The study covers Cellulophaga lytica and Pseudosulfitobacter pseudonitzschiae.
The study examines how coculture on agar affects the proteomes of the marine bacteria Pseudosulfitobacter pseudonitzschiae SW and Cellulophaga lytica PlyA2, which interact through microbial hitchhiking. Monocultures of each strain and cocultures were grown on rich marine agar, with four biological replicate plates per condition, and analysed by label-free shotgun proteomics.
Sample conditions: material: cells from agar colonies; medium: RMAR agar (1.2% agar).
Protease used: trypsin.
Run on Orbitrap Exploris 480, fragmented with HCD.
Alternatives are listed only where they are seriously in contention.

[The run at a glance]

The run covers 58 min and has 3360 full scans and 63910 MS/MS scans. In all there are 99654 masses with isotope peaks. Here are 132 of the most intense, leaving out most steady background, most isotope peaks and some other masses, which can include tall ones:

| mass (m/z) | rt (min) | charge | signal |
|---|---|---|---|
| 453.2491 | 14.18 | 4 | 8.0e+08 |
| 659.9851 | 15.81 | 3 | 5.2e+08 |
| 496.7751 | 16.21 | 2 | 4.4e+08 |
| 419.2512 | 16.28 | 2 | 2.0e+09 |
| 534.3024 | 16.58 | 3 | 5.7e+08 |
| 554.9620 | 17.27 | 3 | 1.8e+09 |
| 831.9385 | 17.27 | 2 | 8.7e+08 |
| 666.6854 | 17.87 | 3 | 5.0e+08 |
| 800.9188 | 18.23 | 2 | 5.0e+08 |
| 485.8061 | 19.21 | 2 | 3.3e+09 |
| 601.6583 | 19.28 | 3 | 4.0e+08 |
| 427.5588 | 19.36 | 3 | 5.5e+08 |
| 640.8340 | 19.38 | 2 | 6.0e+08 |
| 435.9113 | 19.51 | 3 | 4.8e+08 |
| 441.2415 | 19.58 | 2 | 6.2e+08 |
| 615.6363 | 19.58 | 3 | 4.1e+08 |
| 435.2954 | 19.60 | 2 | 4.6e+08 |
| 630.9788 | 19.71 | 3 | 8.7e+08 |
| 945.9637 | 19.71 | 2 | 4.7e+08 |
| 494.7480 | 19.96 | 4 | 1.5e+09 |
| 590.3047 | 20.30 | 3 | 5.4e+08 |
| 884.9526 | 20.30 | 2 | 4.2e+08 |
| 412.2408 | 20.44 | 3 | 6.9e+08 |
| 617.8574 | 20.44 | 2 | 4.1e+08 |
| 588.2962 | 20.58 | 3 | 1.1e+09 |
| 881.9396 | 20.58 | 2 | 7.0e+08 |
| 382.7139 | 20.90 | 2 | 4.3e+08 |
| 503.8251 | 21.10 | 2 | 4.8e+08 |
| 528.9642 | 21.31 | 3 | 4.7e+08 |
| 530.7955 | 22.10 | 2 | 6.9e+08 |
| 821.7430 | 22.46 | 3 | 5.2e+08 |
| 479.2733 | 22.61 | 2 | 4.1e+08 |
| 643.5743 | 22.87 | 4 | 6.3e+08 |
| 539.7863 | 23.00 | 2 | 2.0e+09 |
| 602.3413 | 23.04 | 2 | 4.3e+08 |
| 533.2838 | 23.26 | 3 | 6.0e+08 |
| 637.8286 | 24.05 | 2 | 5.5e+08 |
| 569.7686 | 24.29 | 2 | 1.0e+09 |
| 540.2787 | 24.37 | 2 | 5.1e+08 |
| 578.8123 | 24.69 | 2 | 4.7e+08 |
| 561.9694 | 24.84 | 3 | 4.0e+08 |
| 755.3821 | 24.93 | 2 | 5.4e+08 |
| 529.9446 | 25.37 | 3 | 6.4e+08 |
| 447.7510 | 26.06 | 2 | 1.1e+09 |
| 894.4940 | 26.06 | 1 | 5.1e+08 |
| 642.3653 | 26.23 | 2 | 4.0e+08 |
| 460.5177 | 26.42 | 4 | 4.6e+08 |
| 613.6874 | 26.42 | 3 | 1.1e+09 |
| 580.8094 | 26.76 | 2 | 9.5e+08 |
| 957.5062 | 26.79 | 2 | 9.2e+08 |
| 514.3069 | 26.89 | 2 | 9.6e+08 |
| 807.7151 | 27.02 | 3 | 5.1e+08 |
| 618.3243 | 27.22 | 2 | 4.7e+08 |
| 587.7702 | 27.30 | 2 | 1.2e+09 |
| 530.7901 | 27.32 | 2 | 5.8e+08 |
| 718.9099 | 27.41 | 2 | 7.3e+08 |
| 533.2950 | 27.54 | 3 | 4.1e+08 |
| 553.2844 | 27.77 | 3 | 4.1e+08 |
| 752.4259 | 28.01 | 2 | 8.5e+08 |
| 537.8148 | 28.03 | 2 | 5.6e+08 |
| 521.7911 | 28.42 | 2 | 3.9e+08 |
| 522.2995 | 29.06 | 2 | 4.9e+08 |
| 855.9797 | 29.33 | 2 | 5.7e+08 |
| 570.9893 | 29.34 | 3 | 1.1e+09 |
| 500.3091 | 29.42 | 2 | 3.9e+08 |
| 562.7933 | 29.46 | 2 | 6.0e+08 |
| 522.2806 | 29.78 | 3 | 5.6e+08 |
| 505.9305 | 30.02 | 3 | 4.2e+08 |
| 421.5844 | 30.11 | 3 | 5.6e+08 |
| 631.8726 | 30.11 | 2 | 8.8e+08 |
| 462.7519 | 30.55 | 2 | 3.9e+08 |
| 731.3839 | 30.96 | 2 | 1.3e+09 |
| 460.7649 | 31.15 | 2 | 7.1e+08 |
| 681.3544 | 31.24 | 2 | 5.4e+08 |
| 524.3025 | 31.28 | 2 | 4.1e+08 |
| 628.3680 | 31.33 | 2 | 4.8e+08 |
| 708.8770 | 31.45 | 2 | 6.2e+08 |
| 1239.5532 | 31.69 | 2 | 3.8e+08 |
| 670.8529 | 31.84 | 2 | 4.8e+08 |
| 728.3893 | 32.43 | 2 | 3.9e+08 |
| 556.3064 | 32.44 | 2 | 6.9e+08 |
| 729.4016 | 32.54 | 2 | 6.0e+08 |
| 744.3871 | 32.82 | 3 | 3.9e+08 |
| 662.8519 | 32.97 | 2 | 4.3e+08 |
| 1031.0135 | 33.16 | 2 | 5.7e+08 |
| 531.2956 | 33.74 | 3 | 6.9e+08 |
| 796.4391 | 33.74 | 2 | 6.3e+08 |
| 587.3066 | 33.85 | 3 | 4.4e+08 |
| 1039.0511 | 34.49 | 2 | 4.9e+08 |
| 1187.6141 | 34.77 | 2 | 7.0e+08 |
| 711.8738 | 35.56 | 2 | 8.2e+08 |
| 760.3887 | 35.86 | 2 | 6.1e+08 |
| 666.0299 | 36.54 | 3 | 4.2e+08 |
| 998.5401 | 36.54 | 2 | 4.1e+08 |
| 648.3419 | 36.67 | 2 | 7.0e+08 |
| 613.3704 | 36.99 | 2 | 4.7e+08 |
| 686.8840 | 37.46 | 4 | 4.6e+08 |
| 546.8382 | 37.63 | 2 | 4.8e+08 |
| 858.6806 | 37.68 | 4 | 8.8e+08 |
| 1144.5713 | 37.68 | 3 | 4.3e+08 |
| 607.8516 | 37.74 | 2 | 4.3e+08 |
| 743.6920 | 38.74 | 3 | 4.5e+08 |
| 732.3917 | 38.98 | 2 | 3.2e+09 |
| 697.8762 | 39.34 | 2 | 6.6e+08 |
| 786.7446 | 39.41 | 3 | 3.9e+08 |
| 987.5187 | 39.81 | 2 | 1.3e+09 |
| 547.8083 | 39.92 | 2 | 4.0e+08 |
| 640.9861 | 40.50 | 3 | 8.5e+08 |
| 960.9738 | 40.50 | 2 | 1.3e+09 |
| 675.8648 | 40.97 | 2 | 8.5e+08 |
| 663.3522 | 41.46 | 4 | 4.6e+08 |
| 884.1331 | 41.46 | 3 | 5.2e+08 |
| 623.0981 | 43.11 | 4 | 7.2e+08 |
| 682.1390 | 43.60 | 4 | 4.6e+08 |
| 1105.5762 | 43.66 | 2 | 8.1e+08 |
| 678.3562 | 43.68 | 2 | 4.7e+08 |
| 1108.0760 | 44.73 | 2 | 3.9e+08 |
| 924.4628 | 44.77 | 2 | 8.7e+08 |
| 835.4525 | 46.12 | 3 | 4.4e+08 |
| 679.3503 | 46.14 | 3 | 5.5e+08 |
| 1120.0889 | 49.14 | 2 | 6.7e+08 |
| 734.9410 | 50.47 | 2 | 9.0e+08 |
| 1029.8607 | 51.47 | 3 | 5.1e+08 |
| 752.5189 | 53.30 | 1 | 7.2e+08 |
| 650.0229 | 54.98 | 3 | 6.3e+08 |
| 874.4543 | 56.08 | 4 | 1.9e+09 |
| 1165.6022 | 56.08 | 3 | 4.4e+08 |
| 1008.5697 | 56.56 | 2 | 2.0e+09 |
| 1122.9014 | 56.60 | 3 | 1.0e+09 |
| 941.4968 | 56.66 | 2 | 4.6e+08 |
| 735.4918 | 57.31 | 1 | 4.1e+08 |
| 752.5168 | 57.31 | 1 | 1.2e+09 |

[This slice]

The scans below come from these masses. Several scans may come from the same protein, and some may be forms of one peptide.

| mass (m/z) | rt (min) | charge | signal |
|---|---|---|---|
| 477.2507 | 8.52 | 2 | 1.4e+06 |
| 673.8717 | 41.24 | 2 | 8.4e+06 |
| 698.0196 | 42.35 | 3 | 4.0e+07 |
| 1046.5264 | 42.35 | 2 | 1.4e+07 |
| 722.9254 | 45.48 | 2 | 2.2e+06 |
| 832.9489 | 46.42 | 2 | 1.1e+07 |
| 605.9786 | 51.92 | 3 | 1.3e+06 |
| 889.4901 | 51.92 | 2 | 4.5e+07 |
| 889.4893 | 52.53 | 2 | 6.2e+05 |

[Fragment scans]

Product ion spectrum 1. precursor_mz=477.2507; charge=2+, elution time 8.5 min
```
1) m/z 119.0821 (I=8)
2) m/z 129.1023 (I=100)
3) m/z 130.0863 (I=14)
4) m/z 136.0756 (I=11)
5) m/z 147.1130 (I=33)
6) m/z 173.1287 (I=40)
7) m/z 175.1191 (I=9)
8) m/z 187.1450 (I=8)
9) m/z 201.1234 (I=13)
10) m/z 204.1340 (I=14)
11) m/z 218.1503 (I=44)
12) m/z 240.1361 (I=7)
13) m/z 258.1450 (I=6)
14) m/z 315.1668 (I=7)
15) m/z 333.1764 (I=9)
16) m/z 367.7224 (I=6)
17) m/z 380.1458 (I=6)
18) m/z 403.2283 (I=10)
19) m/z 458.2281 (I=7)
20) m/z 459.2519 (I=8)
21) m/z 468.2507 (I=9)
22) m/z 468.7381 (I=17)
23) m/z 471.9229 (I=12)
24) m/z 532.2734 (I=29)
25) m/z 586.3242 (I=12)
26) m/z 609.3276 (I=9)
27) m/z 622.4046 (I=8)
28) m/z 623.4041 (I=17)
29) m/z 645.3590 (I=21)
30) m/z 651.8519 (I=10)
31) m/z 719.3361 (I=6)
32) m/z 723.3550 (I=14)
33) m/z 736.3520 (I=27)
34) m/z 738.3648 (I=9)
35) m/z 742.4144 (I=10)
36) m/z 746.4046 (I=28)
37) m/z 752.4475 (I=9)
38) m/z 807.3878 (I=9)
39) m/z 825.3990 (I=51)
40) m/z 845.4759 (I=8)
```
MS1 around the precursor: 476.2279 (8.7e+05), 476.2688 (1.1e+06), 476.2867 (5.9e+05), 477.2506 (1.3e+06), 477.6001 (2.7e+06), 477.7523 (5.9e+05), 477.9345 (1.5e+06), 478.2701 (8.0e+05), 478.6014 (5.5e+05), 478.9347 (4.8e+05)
Call: KSEYIDAK, probability 99%
Interpreted peaks: 129.10 is y1-18 | 130.09 is y1-17 | 136.08 is imm(Y) | 147.11 is y1 | 201.12 is y2-17 | 218.15 is y2 | 315.17 is y3-18 | 333.18 is y3 | 380.15 is SEY internal | 468.25 is precursor-18^2+ | 468.74 is precursor-17^2+ | 609.33 is y5 | 736.35 is b6 | 738.36 is y6 | 807.39 is b7 | 825.40 is y7
Probable co-eluting peptide: KEAEKVTIEAQGK (3+), giving 204.13 is y2 | 258.15 is b2 | 403.23 is y4 | 458.23 is b4 | 532.27 is y5 | 586.32 is b5 | 645.36 is y6 | 746.40 is y7 | 845.48 is y8

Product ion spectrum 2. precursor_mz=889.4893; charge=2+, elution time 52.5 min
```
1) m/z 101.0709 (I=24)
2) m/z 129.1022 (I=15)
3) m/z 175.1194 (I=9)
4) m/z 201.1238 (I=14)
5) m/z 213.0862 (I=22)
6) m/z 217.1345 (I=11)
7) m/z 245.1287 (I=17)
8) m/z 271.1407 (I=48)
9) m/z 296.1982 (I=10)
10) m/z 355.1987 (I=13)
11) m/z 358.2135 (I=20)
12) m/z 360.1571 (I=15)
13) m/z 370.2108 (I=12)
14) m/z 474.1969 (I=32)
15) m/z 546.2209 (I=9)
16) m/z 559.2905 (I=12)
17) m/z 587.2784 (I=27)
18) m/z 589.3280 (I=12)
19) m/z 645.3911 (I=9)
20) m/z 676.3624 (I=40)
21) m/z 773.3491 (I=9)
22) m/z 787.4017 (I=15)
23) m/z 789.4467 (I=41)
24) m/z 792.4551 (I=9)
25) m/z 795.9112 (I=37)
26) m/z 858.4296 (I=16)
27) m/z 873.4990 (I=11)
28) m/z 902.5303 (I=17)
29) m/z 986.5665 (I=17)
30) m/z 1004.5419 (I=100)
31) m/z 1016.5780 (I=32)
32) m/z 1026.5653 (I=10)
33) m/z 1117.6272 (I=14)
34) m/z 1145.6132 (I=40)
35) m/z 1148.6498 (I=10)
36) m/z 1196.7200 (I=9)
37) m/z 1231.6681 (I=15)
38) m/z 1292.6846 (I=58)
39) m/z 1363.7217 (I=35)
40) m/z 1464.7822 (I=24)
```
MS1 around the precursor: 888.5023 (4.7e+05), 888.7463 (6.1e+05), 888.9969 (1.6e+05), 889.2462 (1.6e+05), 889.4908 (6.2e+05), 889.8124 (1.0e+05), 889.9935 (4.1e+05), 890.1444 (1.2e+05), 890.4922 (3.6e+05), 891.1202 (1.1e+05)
Call: LSITAFENLLSTAELR, probability 99%
Interpreted peaks: 175.12 is y1 | 201.12 is b2 | 296.20 is b3-18 | 589.33 is y5 | 676.36 is y6 | 789.45 is y7 | 858.43 is b8-18 | 902.53 is y8 | 1016.58 is y9 | 1145.61 is y10 | 1292.68 is y11 | 1363.72 is y12 | 1464.78 is y13

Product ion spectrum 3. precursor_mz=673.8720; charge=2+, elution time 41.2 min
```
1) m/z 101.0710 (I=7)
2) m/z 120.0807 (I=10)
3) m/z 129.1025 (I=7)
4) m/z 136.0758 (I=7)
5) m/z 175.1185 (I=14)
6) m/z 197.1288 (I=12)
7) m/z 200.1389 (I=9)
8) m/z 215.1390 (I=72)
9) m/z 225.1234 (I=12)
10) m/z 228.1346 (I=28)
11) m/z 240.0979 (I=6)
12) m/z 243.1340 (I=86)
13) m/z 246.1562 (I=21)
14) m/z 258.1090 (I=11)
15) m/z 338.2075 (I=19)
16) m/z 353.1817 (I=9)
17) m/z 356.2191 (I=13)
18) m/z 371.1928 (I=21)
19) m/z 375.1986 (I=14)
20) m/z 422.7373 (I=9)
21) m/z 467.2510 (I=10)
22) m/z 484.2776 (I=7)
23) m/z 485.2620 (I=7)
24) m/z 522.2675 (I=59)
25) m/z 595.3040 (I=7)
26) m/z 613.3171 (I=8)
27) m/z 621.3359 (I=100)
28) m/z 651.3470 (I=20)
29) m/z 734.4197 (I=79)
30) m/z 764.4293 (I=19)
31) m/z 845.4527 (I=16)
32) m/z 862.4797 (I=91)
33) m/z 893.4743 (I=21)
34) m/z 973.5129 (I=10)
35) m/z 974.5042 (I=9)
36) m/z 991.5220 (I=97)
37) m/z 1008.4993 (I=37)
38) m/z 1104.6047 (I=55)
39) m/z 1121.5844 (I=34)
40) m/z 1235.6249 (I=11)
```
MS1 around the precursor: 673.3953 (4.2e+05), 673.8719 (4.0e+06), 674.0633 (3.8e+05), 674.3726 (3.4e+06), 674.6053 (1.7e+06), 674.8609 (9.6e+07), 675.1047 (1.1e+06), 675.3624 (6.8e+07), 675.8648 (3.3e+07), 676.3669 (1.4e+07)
Call: ELLEQIVFEAR, probability 99%
Interpreted peaks: 101.07 is imm(Q) | 120.08 is imm(F) | 175.12 is y1 | 215.14 is a2 | 225.12 is b2-18 | 240.10 is EQ-18 internal | 243.13 is b2 | 246.16 is y2 | 258.11 is EQ internal | 338.21 is b3-18 | 353.18 is LEQ-18 internal | 356.22 is b3 | 371.19 is LEQ internal | 375.20 is y3 | 422.74 is y7-18^2+ | 467.25 is b4-18 | 484.28 is LLEQ internal | 485.26 is b4 | 522.27 is y4 | 595.30 is b5-18 | 613.32 is b5 | 621.34 is y5 | 734.42 is y6 | 845.45 is y7-17 | 862.48 is y7 | 973.51 is y8-18 | 991.52 is y8 | 1104.60 is y9

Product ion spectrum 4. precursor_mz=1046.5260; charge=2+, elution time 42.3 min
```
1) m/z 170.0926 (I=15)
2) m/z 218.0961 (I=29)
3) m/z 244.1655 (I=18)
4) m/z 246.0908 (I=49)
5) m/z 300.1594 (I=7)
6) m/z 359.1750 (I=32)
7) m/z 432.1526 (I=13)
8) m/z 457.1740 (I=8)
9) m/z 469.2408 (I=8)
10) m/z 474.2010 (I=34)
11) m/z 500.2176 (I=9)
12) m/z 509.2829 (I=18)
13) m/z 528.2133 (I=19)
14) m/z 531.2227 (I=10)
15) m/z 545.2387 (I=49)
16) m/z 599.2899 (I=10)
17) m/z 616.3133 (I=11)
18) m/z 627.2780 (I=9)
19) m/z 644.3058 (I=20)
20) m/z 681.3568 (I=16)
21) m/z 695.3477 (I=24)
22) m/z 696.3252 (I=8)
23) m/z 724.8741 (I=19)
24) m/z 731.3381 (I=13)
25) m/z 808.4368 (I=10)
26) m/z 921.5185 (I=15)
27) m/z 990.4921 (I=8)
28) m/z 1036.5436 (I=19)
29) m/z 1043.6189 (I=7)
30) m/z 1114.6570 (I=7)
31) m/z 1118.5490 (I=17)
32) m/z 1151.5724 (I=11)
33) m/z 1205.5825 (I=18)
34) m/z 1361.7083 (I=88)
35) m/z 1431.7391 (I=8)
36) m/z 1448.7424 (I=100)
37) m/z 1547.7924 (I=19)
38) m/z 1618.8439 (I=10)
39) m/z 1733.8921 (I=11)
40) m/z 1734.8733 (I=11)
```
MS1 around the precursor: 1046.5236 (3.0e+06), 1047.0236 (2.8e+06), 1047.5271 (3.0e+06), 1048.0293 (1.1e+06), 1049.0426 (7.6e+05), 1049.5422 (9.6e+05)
Call: NMLDAVSPLDDLLGEHQPK, probability 99%
Interpreted peaks: 218.10 is a2 | 244.17 is y2 | 246.09 is b2 | 359.18 is b3 | 457.17 is b4-17 | 474.20 is b4 | 509.28 is y4 | 528.21 is b5-17 | 545.24 is b5 | 616.31 is a6 | 627.28 is b6-17 | 644.31 is b6 | 681.36 is y12^2+ | 695.35 is y6 | 724.87 is y13^2+ | 731.34 is b7 | 808.44 is y7 | 921.52 is y8 | 1036.54 is y9 | 1151.57 is y10 | 1361.71 is y12 | 1448.74 is y13 | 1618.84 is y15

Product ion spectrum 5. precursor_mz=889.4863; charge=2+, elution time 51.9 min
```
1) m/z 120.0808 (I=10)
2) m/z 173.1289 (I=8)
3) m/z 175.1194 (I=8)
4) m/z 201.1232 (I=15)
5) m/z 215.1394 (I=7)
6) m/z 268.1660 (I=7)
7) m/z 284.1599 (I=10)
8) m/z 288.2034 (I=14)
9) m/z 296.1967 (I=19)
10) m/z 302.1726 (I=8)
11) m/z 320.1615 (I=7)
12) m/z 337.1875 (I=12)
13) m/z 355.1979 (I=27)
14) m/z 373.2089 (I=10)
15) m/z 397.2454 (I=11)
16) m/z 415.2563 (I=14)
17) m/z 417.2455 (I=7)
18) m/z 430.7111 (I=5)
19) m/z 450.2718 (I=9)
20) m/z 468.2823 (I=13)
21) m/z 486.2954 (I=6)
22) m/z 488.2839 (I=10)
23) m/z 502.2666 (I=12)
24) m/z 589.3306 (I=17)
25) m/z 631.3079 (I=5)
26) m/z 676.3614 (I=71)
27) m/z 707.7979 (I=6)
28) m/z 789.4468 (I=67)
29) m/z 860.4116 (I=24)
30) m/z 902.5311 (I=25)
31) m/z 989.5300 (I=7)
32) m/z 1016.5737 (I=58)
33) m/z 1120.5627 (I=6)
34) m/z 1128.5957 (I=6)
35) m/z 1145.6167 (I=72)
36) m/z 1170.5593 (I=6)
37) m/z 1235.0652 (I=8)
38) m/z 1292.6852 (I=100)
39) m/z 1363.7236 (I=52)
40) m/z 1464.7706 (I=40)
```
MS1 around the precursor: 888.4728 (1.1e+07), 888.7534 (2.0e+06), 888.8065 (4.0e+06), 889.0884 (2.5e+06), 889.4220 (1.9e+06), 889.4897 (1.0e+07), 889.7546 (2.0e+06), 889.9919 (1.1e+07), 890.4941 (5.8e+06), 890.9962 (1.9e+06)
The same precursor as scan 2. Recurring here: scan 2's y6, y7, y8, y9, y10, y11, y12 and y13.
Call: LSITAFENLLSTAELR, probability 90%
Interpreted peaks: 120.08 is imm(F) | 173.13 is a2 | 175.12 is y1 | 201.12 is b2 | 215.14 is IT internal | 284.16 is SIT-18 internal | 288.20 is y2 | 296.20 is b3-18 | 302.17 is SIT internal | 320.16 is TAF internal | 373.21 is SITA internal | 397.25 is b4-18 | 415.26 is b4 | 417.25 is y3 | 468.28 is b5-18 | 486.30 is b5 | 488.28 is y4 | 589.33 is y5 | 676.36 is y6 | 789.45 is y7 | 902.53 is y8 | 989.53 is b9 | 1016.57 is y9 | 1128.60 is y10-17 | 1145.62 is y10 | 1292.69 is y11 | 1363.72 is y12 | 1464.77 is y13

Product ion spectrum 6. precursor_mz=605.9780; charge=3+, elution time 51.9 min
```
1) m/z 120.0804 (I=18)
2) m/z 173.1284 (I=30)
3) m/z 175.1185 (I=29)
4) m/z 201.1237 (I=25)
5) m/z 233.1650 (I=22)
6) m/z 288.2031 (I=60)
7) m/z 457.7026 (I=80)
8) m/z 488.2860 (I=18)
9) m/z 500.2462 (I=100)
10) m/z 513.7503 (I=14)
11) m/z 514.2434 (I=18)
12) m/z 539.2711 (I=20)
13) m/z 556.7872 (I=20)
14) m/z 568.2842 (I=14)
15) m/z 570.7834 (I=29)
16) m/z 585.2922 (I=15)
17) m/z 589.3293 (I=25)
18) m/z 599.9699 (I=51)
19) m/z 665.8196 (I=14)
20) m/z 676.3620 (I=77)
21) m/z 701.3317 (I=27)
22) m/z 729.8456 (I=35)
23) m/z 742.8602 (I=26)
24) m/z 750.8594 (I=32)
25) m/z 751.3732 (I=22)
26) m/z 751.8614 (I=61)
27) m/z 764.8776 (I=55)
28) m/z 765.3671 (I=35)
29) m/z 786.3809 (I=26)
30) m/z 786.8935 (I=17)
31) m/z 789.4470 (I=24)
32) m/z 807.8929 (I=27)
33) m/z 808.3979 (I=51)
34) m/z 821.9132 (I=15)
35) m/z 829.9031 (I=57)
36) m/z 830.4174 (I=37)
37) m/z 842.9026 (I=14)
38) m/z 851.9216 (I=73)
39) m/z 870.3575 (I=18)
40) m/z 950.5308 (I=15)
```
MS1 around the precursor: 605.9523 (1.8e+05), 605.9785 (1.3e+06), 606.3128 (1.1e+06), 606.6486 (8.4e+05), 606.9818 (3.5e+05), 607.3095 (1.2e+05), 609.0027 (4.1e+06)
Against scan 2, the neutral mass is about 37.95 Da heavier. Recurring here: scan 2's b2, y1, y5, y6 and y7.
Call: LSITAFENLLSTAELR and a calcium ion in place of two protons (+37.947 Da), position not fixed by the fragments, probability 90%
Interpreted peaks: 120.08 is imm(F) | 173.13 is a2 | 175.12 is y1 | 201.12 is b2 | 288.20 is y2 | 488.29 is y4 | 539.27 is y14^3+ | 568.28 is y15^3+ | 589.33 is y5 | 599.97 is precursor-18^3+ | 665.82 is y11^2+ | 676.36 is y6 | 701.33 is y12^2+ | 742.86 is y13-18^2+ | 751.86 is y13^2+ | 789.45 is y7 | 808.40 is y14^2+ | 851.92 is y15^2+

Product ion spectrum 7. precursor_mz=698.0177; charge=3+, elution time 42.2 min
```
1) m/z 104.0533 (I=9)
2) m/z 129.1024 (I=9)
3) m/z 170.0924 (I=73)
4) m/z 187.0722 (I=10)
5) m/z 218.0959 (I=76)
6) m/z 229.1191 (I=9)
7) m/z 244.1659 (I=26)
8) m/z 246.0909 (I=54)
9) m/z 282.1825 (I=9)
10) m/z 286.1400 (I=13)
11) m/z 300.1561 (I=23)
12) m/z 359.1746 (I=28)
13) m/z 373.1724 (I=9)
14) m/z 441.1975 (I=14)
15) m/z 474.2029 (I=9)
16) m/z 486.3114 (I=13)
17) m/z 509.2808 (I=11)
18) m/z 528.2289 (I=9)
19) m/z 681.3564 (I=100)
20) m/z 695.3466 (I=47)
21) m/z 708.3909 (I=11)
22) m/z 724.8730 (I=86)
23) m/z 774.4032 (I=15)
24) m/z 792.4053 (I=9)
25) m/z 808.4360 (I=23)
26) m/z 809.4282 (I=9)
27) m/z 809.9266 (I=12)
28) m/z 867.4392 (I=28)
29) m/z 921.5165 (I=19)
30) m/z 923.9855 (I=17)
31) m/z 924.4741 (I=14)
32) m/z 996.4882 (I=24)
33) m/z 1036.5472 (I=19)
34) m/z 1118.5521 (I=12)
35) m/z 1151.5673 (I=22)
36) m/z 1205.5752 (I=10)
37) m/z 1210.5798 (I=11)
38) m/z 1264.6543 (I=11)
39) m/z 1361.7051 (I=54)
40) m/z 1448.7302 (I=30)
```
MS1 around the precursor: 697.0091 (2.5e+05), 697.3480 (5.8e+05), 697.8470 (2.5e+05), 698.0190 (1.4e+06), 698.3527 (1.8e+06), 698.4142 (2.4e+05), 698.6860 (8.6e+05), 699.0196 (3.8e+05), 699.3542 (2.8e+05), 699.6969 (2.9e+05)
Same neutral mass as scan 4, in a different charge state and at about the same time. Shared peaks include scan 4's y7, y8, y9, y10, y12, y12^2+, y13 and y13^2+.
Call: NMLDAVSPLDDLLGEHQPK, probability 99%
Interpreted peaks: 104.05 is imm(M) | 129.10 is y1-18 | 187.07 is DA internal | 218.10 is a2 | 229.12 is LD internal | 244.17 is y2 | 246.09 is b2 | 286.14 is DAV internal | 300.16 is LDA internal | 359.17 is b3 | 373.17 is DAVS internal | 441.20 is PLDD internal | 474.20 is b4 | 509.28 is y4 | 681.36 is y12^2+ | 695.35 is y6 | 724.87 is y13^2+ | 774.40 is y14^2+ | 808.44 is y7 | 809.93 is y15^2+ | 867.44 is y16^2+ | 921.52 is y8 | 923.99 is y17^2+ | 1036.55 is y9 | 1151.57 is y10 | 1264.65 is y11 | 1361.71 is y12 | 1448.73 is y13

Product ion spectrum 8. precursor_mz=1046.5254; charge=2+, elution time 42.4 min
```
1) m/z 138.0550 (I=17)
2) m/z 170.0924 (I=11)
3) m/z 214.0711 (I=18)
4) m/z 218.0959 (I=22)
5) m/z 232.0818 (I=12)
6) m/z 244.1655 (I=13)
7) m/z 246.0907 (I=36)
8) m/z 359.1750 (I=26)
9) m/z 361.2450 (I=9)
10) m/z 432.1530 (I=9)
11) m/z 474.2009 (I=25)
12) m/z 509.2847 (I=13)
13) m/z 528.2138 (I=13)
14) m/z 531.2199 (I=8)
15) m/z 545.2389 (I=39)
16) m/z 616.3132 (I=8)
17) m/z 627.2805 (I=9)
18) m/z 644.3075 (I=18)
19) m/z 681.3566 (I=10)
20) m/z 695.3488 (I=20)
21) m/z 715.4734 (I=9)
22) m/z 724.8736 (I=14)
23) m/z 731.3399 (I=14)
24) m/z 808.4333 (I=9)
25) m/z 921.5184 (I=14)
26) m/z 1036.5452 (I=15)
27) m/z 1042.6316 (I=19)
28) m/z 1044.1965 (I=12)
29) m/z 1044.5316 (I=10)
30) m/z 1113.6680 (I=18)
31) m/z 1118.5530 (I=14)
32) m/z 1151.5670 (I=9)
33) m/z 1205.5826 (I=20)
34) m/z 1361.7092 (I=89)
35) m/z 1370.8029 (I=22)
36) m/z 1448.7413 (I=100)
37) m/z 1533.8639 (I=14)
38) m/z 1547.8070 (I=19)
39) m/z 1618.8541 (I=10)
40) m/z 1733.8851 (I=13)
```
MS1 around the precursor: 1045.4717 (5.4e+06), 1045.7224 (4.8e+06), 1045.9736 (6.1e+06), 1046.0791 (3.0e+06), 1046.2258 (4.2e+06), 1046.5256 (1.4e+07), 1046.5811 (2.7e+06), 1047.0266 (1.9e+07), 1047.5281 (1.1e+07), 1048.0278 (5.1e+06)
Same precursor as scan 4 and at about the same time. Recurring here: that scan's y8, y9, y10, y12, y12^2+, y13, y13^2+ and y15.
Call: NMLDAVSPLDDLLGEHQPK, probability 99%
Interpreted peaks: 218.10 is a2 | 244.17 is y2 | 246.09 is b2 | 359.18 is b3 | 474.20 is b4 | 509.28 is y4 | 528.21 is b5-17 | 545.24 is b5 | 616.31 is a6 | 627.28 is b6-17 | 644.31 is b6 | 681.36 is y12^2+ | 695.35 is y6 | 724.87 is y13^2+ | 731.34 is b7 | 808.43 is y7 | 921.52 is y8 | 1036.55 is y9 | 1151.57 is y10 | 1361.71 is y12 | 1448.74 is y13 | 1547.81 is y14 | 1618.85 is y15 | 1733.89 is y16
Probable co-eluting peptide: GAAASSLYGSLAGNGVIQIITK (2+), giving 361.25 is y3 | 715.47 is y6 | 1042.63 is y10 | 1113.67 is y11 | 1370.80 is y14 | 1533.86 is y15

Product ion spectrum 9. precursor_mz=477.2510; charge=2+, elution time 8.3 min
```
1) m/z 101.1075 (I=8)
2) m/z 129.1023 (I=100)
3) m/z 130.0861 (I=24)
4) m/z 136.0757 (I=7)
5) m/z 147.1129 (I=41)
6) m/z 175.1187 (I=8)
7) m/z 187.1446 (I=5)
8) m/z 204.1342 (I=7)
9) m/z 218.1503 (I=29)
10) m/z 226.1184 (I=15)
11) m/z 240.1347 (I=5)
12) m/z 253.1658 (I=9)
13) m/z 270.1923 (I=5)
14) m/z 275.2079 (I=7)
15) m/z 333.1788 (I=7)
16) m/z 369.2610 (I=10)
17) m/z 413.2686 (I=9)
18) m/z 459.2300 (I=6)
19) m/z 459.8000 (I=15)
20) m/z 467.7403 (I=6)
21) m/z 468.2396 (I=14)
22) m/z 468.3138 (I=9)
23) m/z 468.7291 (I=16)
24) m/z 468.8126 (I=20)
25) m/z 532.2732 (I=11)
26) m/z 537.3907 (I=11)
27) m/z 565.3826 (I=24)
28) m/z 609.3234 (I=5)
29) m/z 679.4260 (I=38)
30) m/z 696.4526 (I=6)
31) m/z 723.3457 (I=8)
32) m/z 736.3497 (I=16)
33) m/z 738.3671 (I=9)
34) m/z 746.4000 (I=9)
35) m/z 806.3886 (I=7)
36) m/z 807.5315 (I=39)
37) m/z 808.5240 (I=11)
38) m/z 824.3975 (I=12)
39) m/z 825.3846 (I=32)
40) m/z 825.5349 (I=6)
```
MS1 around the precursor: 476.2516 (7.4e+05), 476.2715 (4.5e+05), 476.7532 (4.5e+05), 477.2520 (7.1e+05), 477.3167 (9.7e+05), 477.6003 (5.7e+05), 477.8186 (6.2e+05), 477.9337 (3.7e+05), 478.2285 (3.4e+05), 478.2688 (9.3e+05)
The same precursor as scan 1 and at about the same time. The peaks in common include scan 1's b6, y1, y2, y3, y5 and y6.
Call: KSEYIDAK, probability 99%
Interpreted peaks: 101.11 is a1 | 129.10 is y1-18 | 130.09 is y1-17 | 136.08 is imm(Y) | 147.11 is y1 | 218.15 is y2 | 333.18 is y3 | 468.24 is precursor-18^2+ | 609.32 is y5 | 736.35 is b6 | 738.37 is y6

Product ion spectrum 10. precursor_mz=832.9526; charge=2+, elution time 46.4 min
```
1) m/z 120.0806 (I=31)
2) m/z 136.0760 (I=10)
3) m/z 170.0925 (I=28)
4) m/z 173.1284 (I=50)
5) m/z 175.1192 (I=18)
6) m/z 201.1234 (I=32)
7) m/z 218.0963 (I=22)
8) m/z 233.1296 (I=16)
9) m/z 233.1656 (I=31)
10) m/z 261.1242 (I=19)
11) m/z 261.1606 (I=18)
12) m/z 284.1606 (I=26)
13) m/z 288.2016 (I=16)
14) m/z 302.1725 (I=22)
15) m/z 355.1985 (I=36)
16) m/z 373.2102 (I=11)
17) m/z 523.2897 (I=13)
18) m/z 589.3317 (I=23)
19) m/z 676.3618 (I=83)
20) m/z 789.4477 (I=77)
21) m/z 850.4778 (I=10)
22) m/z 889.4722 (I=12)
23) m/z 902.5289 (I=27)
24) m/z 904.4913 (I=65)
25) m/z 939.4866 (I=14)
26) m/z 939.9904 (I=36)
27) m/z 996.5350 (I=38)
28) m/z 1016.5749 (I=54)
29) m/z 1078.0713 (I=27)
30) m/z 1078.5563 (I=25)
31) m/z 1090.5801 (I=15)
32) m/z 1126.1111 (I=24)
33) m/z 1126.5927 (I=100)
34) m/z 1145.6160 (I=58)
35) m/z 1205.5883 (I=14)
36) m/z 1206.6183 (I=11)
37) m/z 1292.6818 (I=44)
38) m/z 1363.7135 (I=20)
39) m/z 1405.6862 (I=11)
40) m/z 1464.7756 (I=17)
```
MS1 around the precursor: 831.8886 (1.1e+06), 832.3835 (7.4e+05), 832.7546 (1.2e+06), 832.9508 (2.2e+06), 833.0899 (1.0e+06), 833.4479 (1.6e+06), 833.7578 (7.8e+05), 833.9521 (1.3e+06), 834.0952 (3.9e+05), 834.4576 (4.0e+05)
Against scan 5, this peptide measures about 113.07 Da lighter. The peaks in common include that scan's y6, y7, y8, y9, y10, y11, y12 and y13.
Call: SITAFENLLSTAELR, probability 99%
Interpreted peaks: 120.08 is imm(F) | 173.13 is a2 | 175.12 is y1 | 201.12 is b2 | 284.16 is b3-18 | 288.20 is y2 | 302.17 is b3 | 355.20 is b4-18 | 373.21 is b4 | 589.33 is y5 | 676.36 is y6 | 789.45 is y7 | 902.53 is y8 | 1016.57 is y9 | 1145.62 is y10 | 1292.68 is y11 | 1363.71 is y12 | 1464.78 is y13

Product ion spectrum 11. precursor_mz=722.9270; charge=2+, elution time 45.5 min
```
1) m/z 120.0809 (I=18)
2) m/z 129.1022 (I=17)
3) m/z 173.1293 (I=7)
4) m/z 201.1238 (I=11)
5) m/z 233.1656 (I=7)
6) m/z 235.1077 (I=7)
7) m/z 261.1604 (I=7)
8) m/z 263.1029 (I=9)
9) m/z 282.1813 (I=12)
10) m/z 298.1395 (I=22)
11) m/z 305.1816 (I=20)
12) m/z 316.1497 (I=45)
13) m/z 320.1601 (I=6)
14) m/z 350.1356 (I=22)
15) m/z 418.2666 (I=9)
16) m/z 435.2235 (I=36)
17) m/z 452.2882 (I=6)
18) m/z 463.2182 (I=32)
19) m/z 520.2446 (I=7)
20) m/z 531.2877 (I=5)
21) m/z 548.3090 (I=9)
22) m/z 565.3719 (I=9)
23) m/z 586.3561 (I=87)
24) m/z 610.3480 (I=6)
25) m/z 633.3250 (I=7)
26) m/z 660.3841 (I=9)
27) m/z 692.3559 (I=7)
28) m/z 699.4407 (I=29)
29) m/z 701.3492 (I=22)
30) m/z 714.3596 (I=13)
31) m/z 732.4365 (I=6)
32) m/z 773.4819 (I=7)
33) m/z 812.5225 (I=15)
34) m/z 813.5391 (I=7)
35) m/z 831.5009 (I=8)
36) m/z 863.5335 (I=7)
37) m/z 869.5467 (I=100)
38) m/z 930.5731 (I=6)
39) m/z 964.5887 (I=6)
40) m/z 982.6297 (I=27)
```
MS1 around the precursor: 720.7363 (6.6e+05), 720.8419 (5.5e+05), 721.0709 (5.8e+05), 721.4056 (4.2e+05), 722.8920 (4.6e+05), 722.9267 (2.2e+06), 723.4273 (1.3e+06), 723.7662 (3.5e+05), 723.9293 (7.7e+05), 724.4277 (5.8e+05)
Call: LSDFIGIIPAITGK, probability 99%
Interpreted peaks: 120.08 is imm(F) | 129.10 is y1-18 | 173.13 is a2 | 201.12 is b2 | 233.17 is FI-28 internal | 235.11 is DF-28 internal | 261.16 is FI internal | 263.10 is DF internal | 282.18 is IPA internal | 298.14 is b3-18 | 305.18 is y3 | 316.15 is b3 | 350.14 is SDF internal | 418.27 is y4 | 435.22 is a4 | 463.22 is b4 | 586.36 is y6 | 633.33 is b6 | 699.44 is y7 | 812.52 is y8 | 869.55 is y9 | 982.63 is y10

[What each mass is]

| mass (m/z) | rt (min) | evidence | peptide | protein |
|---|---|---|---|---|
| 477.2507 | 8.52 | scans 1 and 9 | KSEYIDAK | Magnesium chelatase subunit Chll (F0RIK5) |
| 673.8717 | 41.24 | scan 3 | ELLEQIVFEAR | Magnesium chelatase subunit Chll (F0RIK5) |
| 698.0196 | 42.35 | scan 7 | NMLDAVSPLDDLLGEHQPK | Magnesium chelatase subunit Chll (F0RIK5) |
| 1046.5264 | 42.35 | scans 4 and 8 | NMLDAVSPLDDLLGEHQPK | Magnesium chelatase subunit Chll (F0RIK5) |
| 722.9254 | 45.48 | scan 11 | LSDFIGIIPAITGK | Magnesium chelatase subunit Chll (F0RIK5) |
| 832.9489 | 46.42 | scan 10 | SITAFENLLSTAELR | Magnesium chelatase subunit Chll (F0RIK5) |
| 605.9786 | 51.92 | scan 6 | LSITAFENLLSTAELR with a calcium ion in place of two protons (+37.947 Da); the site is not settled | Magnesium chelatase subunit Chll (F0RIK5) |
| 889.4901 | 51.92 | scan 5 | LSITAFENLLSTAELR | Magnesium chelatase subunit Chll (F0RIK5) |
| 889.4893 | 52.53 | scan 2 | LSITAFENLLSTAELR | Magnesium chelatase subunit Chll (F0RIK5) |

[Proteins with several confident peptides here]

- Scans 1, 2, 3, 4, 5, 6, 7, 8, 9, 10 and 11: 6 peptides of Magnesium chelatase subunit Chll (Celly_2532, F0RIK5). These scans cover residues 285-303, 310-325, 338-351 and 425-443 of its 488 residues.